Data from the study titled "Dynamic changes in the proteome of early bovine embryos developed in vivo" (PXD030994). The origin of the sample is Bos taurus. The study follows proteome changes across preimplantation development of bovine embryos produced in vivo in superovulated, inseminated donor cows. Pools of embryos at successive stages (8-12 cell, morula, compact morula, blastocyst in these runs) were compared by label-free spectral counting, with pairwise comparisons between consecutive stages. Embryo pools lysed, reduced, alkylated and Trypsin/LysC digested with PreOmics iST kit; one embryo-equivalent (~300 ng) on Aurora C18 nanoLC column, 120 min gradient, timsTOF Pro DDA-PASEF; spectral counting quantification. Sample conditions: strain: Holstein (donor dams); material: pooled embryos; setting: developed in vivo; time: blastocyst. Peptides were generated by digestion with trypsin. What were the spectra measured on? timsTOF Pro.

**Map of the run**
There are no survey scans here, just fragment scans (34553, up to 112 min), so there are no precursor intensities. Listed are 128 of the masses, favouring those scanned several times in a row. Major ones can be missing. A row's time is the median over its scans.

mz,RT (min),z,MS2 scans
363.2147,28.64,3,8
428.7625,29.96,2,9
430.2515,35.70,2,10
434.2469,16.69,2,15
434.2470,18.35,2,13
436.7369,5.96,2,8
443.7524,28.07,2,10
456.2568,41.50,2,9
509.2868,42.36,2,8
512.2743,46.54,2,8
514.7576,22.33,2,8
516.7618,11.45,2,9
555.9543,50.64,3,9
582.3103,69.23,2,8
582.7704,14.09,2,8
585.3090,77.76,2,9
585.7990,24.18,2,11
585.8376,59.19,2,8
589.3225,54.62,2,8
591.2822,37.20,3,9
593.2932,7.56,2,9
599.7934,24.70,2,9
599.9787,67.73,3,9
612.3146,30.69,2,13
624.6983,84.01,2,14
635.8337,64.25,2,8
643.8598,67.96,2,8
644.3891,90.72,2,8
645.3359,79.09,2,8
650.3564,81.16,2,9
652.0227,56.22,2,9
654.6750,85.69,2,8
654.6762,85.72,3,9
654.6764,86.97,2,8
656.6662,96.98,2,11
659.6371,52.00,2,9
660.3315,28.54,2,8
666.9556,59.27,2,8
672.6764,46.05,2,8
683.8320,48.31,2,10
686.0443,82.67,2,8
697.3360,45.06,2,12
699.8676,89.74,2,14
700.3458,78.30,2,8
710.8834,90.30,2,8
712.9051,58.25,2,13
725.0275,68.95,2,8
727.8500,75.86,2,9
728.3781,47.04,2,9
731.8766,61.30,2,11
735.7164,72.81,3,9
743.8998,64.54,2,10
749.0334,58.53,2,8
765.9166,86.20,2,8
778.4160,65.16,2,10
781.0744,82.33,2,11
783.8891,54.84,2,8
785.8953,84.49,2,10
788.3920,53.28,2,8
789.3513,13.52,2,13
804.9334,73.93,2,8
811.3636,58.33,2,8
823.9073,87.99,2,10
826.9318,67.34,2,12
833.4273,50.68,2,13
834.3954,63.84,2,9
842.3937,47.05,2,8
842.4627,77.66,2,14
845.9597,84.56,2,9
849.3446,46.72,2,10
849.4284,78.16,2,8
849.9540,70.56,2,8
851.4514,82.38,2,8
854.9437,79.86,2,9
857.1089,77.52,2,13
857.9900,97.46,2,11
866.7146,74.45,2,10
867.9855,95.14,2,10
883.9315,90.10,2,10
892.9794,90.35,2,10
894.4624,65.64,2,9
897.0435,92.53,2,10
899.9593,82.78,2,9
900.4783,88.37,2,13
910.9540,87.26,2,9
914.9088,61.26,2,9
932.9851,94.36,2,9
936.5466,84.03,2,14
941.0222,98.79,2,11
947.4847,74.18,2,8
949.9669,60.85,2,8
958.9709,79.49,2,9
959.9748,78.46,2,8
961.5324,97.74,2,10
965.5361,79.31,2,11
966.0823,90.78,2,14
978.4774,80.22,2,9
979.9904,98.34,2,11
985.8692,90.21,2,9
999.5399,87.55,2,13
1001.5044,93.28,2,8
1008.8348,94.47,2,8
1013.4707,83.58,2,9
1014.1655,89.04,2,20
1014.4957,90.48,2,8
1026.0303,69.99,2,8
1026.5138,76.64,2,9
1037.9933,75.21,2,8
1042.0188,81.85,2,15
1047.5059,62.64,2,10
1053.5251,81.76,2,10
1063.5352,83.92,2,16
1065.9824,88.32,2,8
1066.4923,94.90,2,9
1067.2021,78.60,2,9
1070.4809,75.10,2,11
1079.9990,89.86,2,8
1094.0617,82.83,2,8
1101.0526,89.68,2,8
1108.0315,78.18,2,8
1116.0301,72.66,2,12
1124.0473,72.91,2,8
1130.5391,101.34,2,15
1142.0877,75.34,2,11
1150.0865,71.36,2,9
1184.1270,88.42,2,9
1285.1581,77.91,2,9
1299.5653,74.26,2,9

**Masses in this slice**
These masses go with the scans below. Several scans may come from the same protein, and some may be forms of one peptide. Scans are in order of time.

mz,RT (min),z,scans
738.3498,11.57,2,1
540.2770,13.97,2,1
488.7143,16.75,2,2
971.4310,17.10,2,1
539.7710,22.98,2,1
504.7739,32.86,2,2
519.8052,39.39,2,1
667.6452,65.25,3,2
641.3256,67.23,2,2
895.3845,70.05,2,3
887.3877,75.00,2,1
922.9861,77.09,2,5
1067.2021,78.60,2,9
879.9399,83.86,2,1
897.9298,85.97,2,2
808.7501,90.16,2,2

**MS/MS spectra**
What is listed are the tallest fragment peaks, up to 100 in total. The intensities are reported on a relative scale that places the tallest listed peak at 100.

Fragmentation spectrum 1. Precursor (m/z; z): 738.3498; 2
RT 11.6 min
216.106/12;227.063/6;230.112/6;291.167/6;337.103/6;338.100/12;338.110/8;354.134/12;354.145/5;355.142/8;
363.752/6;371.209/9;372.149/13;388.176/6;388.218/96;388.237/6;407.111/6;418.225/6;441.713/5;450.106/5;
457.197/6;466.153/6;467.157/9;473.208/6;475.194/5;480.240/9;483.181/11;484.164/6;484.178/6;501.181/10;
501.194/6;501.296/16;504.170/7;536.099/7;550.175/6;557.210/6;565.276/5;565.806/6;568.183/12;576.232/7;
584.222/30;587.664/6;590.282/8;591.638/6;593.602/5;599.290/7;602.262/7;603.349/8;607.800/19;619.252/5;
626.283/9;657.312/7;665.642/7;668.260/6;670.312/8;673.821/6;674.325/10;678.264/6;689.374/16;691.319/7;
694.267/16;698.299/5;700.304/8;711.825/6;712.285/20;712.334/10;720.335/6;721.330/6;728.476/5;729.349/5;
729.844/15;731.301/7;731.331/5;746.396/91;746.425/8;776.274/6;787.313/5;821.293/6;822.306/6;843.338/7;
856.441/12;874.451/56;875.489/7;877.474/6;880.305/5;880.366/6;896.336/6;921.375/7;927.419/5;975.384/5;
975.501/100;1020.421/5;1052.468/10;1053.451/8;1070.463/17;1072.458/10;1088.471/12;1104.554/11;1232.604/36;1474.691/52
Ranking:
1) ENQETQGSTLPGSK | almost certain
Assigned peaks: 975.501 [y10], 388.218 [y4], 746.396 [y8], 874.451 [y9], 1232.604 [y12], 584.222 [b5-H2O], 712.285 [b6-H2O], 607.800 [y12-H2O^2], 1070.463 [b10-H2O], 501.296 [y5], 689.374 [y7], 729.844 [parent-NH3^2], 372.149 [b3], 856.441 [y9-H2O], 1088.471 [b10], 1104.554 [y11], 483.181 [b4-H2O], 674.325 [y13^2 M+1], 673.821 [y13^2], 230.112 [internal TQ], 484.164 [b4-NH3], 501.194 [b4], 227.063 [b2-NH3], 291.167 [y3], 975.384 [b9], 729.349 [parent-H2O^2], 787.313 [b7], 354.145 [b3-H2O]

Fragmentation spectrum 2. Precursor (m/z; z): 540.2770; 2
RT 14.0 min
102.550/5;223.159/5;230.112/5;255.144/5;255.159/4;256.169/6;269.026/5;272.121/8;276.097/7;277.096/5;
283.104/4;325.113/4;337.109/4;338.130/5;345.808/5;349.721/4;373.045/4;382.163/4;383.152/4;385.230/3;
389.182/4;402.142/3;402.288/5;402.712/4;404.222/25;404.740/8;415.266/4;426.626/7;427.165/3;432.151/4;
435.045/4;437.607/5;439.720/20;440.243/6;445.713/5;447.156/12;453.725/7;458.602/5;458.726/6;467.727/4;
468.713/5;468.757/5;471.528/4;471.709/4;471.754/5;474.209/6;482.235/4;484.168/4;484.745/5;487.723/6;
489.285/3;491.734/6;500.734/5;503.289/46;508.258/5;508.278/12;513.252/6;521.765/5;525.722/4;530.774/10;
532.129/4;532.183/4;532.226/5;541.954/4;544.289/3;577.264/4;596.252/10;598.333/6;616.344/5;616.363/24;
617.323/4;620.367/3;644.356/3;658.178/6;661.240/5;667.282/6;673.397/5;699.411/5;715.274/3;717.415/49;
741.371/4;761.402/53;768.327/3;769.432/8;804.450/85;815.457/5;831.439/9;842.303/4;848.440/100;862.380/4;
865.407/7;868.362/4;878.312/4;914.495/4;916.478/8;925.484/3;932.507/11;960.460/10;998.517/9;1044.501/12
Ranking:
1) M(+15.99)QSTLVSAAR | almost certain
Assigned peaks: 804.450 [y8], 717.415 [y7], 503.289 [y5], 404.222 [y4], 508.278 [parent-CH4SO^2], 932.507 [y9], 276.097 [b2], 230.112 [internal SAA], 699.411 [y7-H2O], 914.495 [y9-H2O], 577.264 [b5]

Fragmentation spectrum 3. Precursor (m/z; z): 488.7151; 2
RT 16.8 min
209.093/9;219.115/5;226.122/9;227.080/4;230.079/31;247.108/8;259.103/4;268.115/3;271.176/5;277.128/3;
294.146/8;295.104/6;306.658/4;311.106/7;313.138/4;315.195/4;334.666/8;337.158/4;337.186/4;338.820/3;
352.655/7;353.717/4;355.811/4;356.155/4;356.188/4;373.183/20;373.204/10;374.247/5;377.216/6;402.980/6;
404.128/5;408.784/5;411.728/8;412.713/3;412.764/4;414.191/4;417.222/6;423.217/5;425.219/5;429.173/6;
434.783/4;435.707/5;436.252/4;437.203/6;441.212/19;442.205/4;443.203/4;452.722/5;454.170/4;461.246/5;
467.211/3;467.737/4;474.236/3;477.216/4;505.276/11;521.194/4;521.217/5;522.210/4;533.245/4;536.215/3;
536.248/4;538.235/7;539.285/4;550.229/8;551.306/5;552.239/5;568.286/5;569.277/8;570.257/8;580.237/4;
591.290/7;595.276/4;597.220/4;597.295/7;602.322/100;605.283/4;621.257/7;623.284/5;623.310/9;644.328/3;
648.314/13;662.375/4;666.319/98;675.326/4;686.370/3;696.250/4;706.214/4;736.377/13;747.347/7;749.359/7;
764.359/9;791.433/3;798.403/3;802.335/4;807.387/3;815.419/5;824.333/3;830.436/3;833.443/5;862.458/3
Ranking:
1) YM(+15.99)PQFM(+15.99)K | almost certain
Assigned peaks: 602.322 [y5-CH4SO], 666.319 [y5], 441.212 [y3], 505.276 [y4-CH4SO], 294.146 [y2], 569.277 [y4], 247.108 [b2-CH4SO], 311.106 [b2], 749.359 [y6-CH4SO], 377.216 [y3-CH4SO], 552.239 [y4-NH3], 536.215 [b4]

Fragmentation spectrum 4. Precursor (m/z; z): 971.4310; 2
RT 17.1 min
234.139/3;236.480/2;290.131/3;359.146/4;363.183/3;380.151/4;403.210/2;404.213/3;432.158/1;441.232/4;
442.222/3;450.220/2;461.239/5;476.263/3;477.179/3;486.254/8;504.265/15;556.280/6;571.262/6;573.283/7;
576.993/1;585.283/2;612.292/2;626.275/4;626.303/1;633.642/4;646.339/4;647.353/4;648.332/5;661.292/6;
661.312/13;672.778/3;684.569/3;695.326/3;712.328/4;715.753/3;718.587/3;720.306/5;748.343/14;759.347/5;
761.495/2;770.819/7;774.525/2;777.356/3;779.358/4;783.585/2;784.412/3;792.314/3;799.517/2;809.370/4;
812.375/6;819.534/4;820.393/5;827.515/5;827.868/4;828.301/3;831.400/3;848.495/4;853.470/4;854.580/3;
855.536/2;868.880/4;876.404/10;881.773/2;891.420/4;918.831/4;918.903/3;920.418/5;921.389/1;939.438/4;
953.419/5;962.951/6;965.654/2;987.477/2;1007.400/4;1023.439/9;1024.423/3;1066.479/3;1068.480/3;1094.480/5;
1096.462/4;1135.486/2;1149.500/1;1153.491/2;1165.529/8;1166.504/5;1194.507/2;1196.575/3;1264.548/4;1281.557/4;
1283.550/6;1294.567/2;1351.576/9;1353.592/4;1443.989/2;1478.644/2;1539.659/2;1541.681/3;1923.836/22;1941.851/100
Ranking:
1) STTLTSGEAAM(+15.99)QSPNSESK | almost certain
Assigned peaks: 504.265 [b5], 748.343 [y7], 661.312 [y6], 876.404 [y8], 1351.576 [y13], 1023.439 [y9], 1165.529 [y11], 486.254 [b5-H2O], 573.283 [b6-H2O], 648.332 [b7], 1094.480 [y10], 759.347 [b8-H2O], 939.438 [parent-CH4SO^2], 868.880 [y17-NH3^2], 1264.548 [b13-NH3], 1281.557 [b13], 777.356 [b8], 918.903 [y18-H2O^2], 363.183 [y3], 290.131 [b3], 1066.479 [b11], 450.220 [y4], 1294.567 [y12], 1539.659 [y15]

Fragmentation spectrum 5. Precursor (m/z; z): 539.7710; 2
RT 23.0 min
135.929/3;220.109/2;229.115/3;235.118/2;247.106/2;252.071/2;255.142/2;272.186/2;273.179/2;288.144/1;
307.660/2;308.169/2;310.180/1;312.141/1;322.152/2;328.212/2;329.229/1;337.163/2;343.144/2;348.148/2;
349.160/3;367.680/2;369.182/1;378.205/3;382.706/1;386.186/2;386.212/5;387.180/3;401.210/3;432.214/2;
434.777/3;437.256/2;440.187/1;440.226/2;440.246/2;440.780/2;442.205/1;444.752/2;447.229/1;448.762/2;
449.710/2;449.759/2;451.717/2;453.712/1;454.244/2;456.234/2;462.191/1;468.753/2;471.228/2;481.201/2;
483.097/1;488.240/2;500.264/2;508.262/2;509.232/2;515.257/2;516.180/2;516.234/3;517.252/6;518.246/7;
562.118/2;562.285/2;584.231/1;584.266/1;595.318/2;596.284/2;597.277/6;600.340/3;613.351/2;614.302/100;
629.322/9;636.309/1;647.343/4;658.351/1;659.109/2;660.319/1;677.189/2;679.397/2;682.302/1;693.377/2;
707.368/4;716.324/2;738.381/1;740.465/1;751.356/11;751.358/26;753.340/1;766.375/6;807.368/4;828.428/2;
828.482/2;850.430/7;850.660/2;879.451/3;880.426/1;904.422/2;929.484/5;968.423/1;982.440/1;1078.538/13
Ranking:
1) DLVHPMNPR | almost certain
Assigned peaks: 614.302 [y5], 751.358 [y6], 1078.538 [parent], 850.430 [y7], 597.277 [y5-NH3], 517.252 [y4], 386.212 [y3], 807.368 [b7], 229.115 [b2], 307.660 [y5^2], 255.142 [y2-NH3], 562.285 [b5], 904.422 [b8], 235.118 [internal HP], 447.229 [b4-H2O], 369.182 [y3-NH3], 310.180 [b3-H2O]

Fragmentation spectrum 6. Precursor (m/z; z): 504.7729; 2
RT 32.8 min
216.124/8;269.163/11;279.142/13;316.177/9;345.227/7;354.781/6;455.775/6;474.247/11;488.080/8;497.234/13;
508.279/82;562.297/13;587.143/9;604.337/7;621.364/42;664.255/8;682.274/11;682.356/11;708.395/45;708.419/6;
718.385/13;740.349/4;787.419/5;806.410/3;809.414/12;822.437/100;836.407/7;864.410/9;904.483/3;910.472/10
Ranking:
1) SVNSLYLGR | almost certain
Assigned peaks: 822.437 [y7], 508.279 [y4], 708.395 [y6], 621.364 [y5], 604.337 [y5-NH3], 904.483 [y8-NH3]

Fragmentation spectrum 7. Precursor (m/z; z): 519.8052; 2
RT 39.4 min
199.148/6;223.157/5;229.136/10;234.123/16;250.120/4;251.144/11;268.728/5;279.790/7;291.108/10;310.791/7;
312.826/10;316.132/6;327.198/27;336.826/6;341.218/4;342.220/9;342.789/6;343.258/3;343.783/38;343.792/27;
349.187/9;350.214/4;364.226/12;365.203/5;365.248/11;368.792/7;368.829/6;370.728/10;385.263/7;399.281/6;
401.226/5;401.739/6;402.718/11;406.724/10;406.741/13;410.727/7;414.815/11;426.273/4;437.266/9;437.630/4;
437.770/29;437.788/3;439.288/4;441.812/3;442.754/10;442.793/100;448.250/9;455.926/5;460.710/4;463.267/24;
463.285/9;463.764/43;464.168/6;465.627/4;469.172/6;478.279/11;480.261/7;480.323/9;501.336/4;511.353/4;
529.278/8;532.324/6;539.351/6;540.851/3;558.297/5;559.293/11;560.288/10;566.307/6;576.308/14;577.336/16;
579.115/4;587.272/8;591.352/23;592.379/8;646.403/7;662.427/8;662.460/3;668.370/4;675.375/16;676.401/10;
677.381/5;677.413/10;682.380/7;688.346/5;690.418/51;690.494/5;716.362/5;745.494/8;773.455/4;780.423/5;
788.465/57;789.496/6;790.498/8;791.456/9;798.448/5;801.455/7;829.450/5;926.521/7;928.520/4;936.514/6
Ranking:
1) LHIVQVVCK | almost certain
Assigned peaks: 788.465 [y7], 690.418 [b6], 327.198 [internal VQV], 463.267 [y8^2], 591.352 [b5], 675.375 [y6], 576.308 [y5], 364.226 [b3], 559.293 [y5-NH3], 251.144 [b2], 448.250 [y4], 349.187 [y3], 662.427 [a6], 789.496 [b7], 223.157 [a2], 350.214 [internal HIV], 250.120 [y2]

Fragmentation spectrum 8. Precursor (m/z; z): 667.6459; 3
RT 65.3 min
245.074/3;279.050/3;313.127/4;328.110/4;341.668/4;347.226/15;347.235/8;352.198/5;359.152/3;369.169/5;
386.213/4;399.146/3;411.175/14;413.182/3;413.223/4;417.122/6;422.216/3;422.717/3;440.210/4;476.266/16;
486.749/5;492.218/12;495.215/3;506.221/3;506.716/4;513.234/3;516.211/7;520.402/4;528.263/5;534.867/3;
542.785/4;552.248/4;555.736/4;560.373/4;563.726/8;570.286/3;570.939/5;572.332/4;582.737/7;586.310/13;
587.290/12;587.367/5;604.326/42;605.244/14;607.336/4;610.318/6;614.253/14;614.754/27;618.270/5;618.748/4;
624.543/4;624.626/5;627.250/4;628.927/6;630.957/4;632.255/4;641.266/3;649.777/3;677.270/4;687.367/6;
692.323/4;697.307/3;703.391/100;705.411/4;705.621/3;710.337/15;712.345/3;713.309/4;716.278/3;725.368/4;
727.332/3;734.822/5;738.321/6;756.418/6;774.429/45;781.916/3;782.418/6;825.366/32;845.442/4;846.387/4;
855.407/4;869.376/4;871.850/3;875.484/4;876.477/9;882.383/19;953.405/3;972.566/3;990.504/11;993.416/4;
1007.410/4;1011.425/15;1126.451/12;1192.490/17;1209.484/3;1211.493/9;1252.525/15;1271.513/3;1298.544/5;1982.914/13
Ranking:
1) SWHWLDGEDTAVQETVK | almost certain
Assigned peaks: 703.391 [y6], 774.429 [y7], 604.326 [y5], 825.366 [b6], 882.383 [b7], 476.266 [y4], 710.337 [b5], 347.226 [y3], 1011.425 [b8], 605.244 [b10-H2O^2], 411.175 [b3], 614.253 [b10^2], 586.310 [y5-H2O], 587.290 [y5-NH3], 1126.451 [b9], 990.504 [y9], 563.726 [b9^2], 756.418 [y7-H2O], 417.122 [internal DGED], 1298.544 [b11], 486.749 [y9-H2O^2], 352.198 [y6^2], 875.484 [y8], 869.376 [b15-H2O^2], 552.248 [internal HWLD], 855.407 [y15-H2O^2], 692.323 [b5-H2O], 993.416 [b8-H2O], 245.074 [internal ED], 413.182 [b6^2], 1209.484 [b10-H2O], 359.152 [internal QET], 506.221 [b8^2], 649.777 [b11^2]

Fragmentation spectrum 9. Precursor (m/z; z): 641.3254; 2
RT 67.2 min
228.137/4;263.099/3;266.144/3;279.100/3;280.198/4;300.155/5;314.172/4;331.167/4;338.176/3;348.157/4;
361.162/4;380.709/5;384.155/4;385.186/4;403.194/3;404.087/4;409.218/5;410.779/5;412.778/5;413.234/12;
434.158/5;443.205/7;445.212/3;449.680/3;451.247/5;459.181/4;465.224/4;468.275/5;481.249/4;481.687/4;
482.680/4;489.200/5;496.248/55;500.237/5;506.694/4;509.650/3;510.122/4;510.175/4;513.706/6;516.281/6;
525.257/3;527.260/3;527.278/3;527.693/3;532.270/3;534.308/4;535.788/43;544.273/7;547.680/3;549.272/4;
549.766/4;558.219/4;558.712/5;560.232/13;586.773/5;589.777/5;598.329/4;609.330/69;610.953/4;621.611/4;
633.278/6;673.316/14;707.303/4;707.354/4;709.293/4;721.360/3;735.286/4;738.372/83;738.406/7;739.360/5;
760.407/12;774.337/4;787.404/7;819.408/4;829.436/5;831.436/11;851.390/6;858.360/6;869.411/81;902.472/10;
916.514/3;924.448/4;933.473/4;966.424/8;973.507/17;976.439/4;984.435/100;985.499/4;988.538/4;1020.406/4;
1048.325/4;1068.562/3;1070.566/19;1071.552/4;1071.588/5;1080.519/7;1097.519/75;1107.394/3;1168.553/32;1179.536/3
Ranking:
1) LALDMEISAYR | almost certain
Assigned peaks: 984.435 [y8], 738.372 [y6], 869.411 [y7], 1097.519 [y9], 609.330 [y5], 496.248 [y4], 1168.553 [y10], 673.316 [b6], 413.234 [b4], 966.424 [y8-H2O], 544.273 [b5], 516.281 [a5], 409.218 [y3], 300.155 [internal ALD], 489.200 [internal LDME], 280.198 [b3-H2O], 338.176 [y2]

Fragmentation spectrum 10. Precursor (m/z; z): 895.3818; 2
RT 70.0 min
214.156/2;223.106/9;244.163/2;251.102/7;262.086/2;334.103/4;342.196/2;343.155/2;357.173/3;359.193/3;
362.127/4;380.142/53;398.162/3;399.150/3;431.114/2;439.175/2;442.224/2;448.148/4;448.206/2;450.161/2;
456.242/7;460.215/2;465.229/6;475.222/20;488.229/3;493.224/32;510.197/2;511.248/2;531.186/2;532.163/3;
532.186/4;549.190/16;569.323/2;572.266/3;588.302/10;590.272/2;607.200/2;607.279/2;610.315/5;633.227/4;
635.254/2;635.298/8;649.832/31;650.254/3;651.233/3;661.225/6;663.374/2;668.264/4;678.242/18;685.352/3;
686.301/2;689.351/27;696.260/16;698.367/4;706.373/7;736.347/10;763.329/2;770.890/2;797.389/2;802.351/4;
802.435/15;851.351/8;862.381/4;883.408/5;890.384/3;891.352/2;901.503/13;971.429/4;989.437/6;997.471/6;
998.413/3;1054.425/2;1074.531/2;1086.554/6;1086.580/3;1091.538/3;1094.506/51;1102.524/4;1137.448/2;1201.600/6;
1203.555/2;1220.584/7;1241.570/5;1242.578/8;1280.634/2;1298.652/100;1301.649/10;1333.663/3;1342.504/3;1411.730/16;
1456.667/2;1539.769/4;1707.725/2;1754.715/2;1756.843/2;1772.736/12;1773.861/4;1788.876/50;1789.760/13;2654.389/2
Ranking:
1) ADM(+15.99)NTFPNFTFEDPK | almost certain
Assigned peaks: 1094.506 [y9], 678.242 [b6-H2O], 549.190 [b5], 696.260 [b6], 1789.760 [parent], 736.347 [y6], 635.298 [y5], 851.351 [y14-NH3^2], 997.471 [y8], 883.408 [y7], 1241.570 [y10], 448.148 [b4], 668.264 [a6], 334.103 [b3], 802.351 [y13^2], 532.163 [b5-NH3], 488.229 [y4], 359.193 [y3], 531.186 [b5-H2O], 244.163 [y2], 1456.667 [y12], 510.197 [internal M(+15.99)NTF], 1137.448 [b10-H2O], 460.215 [internal NTFP], 1054.425 [b9], 607.279 [internal PNFTF], 431.114 [b4-NH3]

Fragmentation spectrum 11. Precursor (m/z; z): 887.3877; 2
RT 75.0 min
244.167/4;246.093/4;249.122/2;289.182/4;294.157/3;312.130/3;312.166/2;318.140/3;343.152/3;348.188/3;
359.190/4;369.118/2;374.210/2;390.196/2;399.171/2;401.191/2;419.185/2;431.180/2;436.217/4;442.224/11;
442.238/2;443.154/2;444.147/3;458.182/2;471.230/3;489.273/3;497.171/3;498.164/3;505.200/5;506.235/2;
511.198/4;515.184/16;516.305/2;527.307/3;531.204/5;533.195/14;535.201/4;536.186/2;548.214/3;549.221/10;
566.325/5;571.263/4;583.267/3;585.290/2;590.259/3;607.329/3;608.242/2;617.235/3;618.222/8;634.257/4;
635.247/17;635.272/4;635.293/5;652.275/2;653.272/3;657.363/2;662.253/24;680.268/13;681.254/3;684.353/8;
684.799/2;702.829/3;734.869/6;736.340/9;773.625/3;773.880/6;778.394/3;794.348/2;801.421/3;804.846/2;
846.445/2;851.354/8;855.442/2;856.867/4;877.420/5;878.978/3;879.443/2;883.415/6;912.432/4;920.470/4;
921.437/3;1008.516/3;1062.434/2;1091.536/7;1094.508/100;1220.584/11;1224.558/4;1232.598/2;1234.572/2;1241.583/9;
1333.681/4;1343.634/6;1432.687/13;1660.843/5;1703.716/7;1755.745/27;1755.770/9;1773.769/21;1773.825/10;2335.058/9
Against scan 10, the neutral mass is about 15.99 Da lighter. The peaks in common include that scan's y2, y3, y5, y6, y7, y9 and y10. Moved by the same mass, divided by the ion's charge: that scan's b5 to 533.195, b6 to 680.268, y13^2 to 794.348.
Ranking:
1) ADMNTFPNFTFEDPK | almost certain
Assigned peaks: 1094.508 [y9], 662.253 [b6-H2O], 1773.769 [parent], 515.184 [b5-H2O], 533.195 [b5], 680.268 [b6], 736.340 [y6], 1241.583 [y10], 883.415 [y7], 635.293 [y5], 244.167 [y2], 1224.558 [y10-NH3], 359.190 [y3], 652.275 [a6], 794.348 [y13^2], 506.235 [internal FPNF]

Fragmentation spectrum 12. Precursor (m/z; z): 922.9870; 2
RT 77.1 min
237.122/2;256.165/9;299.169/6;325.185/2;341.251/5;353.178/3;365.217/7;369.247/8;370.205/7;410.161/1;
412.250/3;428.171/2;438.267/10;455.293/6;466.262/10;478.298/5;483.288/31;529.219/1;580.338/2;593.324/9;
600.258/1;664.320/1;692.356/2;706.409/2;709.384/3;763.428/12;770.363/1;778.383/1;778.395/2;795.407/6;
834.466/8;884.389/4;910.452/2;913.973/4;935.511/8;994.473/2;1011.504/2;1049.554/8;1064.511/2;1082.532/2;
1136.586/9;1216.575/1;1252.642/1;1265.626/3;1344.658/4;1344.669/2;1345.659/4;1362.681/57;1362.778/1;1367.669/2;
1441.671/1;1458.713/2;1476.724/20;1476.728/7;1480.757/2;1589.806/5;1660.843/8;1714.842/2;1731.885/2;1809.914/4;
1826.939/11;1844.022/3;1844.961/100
Ranking:
1) LAALNPESNTAGLDIFAK | almost certain
Assigned peaks: 1844.961 [parent], 1362.681 [y13], 483.288 [b5], 763.428 [y7], 466.262 [b5-NH3], 1136.586 [y11], 593.324 [y5], 256.165 [b3], 935.511 [y9], 834.466 [y8], 369.247 [b4], 1660.843 [y16], 1049.554 [y10], 1476.728 [y14], 370.205 [internal AALN], 365.217 [y3], 455.293 [a5], 299.169 [internal ALN], 795.407 [y15^2], 1589.806 [y15], 341.251 [a4], 478.298 [y4], 1345.659 [y13-NH3], 913.973 [parent-H2O^2], 709.384 [b7], 1265.626 [y12], 1367.669 [b14], 692.356 [b7-NH3], 580.338 [b6], 1344.669 [y13-H2O], 778.395 [b8-H2O], 325.185 [internal LNP], 1458.713 [y14-H2O], 706.409 [y6], 910.452 [b9], 1082.532 [b11], 1480.757 [b15], 994.473 [b10-NH3], 1714.842 [y17-NH3], 1731.885 [y17], 1011.504 [b10], 428.171 [internal NPES], 1252.642 [b13], 600.258 [internal PESNTA], 529.219 [internal PESNT]

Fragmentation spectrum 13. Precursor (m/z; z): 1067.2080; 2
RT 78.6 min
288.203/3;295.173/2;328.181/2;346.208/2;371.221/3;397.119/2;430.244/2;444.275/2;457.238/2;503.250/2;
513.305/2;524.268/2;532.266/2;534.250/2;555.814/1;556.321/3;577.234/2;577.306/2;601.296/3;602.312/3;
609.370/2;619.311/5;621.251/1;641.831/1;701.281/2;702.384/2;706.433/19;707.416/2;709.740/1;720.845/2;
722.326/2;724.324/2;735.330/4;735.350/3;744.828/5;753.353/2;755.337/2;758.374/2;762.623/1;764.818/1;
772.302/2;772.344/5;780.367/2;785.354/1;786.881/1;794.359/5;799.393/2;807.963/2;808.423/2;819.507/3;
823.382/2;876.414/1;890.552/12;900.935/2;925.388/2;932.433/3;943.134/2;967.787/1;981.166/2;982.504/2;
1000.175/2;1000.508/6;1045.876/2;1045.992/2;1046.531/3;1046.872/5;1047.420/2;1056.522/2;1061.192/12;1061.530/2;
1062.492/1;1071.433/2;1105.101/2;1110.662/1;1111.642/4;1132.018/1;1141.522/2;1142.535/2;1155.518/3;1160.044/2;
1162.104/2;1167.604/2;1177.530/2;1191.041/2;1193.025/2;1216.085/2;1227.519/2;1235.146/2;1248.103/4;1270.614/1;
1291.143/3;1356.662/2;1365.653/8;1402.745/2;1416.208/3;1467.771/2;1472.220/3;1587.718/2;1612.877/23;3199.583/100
Ranking: no peptide assigned

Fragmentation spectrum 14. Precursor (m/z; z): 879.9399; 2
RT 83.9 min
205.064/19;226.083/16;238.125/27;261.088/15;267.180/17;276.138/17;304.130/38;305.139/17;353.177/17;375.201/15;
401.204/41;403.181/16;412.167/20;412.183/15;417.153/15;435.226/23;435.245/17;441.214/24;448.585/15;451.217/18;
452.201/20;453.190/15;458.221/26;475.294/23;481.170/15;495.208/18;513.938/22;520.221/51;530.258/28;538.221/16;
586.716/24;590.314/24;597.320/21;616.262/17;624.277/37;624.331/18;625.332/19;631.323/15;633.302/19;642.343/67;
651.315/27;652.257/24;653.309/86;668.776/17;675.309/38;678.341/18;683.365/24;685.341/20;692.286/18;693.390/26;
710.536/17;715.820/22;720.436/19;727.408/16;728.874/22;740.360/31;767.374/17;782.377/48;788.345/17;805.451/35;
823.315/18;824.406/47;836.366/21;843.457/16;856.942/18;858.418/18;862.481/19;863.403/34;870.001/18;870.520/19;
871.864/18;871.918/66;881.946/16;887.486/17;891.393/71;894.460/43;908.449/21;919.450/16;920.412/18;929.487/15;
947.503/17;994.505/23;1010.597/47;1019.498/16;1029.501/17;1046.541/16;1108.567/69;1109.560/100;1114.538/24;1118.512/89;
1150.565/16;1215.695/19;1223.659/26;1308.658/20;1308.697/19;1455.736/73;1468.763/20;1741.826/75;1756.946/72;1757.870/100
Ranking:
1) GM(+15.99)VFSINLGFSDLTNK | almost certain
Assigned peaks: 1455.736 [y13], 1108.567 [y10], 520.221 [b5-H2O], 824.406 [y7], 304.130 [b3], 651.315 [b6], 441.214 [y8^2], 590.314 [y5], 994.505 [y9], 475.294 [y4], 205.064 [b2], 633.302 [b6-H2O], 1308.697 [y12], 276.138 [a3]

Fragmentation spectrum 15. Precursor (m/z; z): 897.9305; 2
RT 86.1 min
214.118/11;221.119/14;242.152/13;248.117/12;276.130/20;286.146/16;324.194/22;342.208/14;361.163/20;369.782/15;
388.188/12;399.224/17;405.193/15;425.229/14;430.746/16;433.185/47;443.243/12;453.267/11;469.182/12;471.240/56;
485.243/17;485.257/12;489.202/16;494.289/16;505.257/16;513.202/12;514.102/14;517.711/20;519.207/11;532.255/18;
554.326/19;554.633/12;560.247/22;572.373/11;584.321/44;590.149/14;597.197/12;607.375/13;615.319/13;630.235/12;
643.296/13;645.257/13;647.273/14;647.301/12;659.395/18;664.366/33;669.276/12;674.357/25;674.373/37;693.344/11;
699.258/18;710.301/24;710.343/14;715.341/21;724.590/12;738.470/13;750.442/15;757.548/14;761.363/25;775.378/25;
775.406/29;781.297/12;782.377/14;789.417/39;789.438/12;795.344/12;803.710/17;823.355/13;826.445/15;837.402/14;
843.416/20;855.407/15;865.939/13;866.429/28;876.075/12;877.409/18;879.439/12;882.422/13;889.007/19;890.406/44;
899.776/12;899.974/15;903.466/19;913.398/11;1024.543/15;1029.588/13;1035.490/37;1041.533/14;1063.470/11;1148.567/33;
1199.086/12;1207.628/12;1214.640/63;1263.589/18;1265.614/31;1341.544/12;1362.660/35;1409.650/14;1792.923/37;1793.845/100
Ranking:
1) M(+15.99)VWVDLEMTGLDIEK | highly likely
Assigned peaks: 433.185 [b3], 674.373 [y6], 1035.490 [y9], 1362.660 [y12], 1148.567 [y10], 775.406 [y7], 532.255 [b4], 1263.589 [y11], 405.193 [a3], 647.273 [b5]

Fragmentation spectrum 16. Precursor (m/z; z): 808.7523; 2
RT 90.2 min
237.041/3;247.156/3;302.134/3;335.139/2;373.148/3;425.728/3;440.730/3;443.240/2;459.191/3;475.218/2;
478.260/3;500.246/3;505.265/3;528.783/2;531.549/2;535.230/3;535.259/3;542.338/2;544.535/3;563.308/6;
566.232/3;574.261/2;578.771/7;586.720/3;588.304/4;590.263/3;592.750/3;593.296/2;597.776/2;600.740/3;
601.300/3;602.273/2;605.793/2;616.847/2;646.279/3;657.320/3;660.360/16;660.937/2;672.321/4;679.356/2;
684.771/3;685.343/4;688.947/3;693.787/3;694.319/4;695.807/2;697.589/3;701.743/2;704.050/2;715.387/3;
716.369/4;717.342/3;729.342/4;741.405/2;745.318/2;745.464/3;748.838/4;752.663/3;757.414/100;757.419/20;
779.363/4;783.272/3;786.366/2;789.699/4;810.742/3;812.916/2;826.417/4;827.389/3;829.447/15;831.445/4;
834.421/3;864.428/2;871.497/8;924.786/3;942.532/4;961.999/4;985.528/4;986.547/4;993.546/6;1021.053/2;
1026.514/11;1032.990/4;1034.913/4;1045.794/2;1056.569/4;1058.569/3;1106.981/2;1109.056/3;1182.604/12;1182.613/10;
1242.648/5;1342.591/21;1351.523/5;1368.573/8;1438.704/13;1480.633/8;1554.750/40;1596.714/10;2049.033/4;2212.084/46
Ranking: no reliable match
Some peaks fit a peptide that may have been co-isolated: VIYENEIHALWADLPPSTISR/3 at m/z 808.75, with 505.265 [b4], 757.419 [y7], 985.528 [y9], 1056.569 [y10], 1182.613 [b10], 1242.648 [y11], 1554.750 [b13], 2049.033 [y18]

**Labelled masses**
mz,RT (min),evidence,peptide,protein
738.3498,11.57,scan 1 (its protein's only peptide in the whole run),ENQETQGSTLPGSK,NAA11 (rests on one peptide)
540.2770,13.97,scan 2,M(+15.99)QSTLVSAAR,MSH2
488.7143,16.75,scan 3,YM(+15.99)PQFM(+15.99)K,REXO2
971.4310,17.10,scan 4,STTLTSGEAAM(+15.99)QSPNSESK,DDX18
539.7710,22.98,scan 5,DLVHPMNPR,GAS6
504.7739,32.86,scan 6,SVNSLYLGR,GAS6
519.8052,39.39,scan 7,LHIVQVVCK,CLIC1
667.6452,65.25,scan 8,SWHWLDGEDTAVQETVK,GAS6
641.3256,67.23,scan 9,LALDMEISAYR,LMNB1
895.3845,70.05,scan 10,ADM(+15.99)NTFPNFTFEDPK,ATP5PF
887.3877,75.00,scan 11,ADMNTFPNFTFEDPK,ATP5PF
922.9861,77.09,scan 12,LAALNPESNTAGLDIFAK,CLIC1
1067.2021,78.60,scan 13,unlabelled,-
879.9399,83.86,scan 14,GM(+15.99)VFSINLGFSDLTNK,SUPT16H
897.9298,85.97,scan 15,M(+15.99)VWVDLEMTGLDIEK,REXO2
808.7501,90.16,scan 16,unlabelled,-

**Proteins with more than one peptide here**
- Scans 3 and 15: 2 peptides of Oligoribonuclease, mitochondrial (REXO2, A2VE52). These scans cover residues 43-57 and 154-160 of its 237 residues.
- Scans 5, 6 and 8: 3 peptides of Growth arrest-specific protein 6 (GAS6, A0AAA9SCN2). These scans cover residues 286-294, 427-435 and 442-458 of its 671 residues.
- Scans 7 and 12: 2 peptides of Chloride intracellular channel protein 1 (CLIC1, Q5E9B7). These scans cover residues 96-113 and 184-192 of its 241 residues.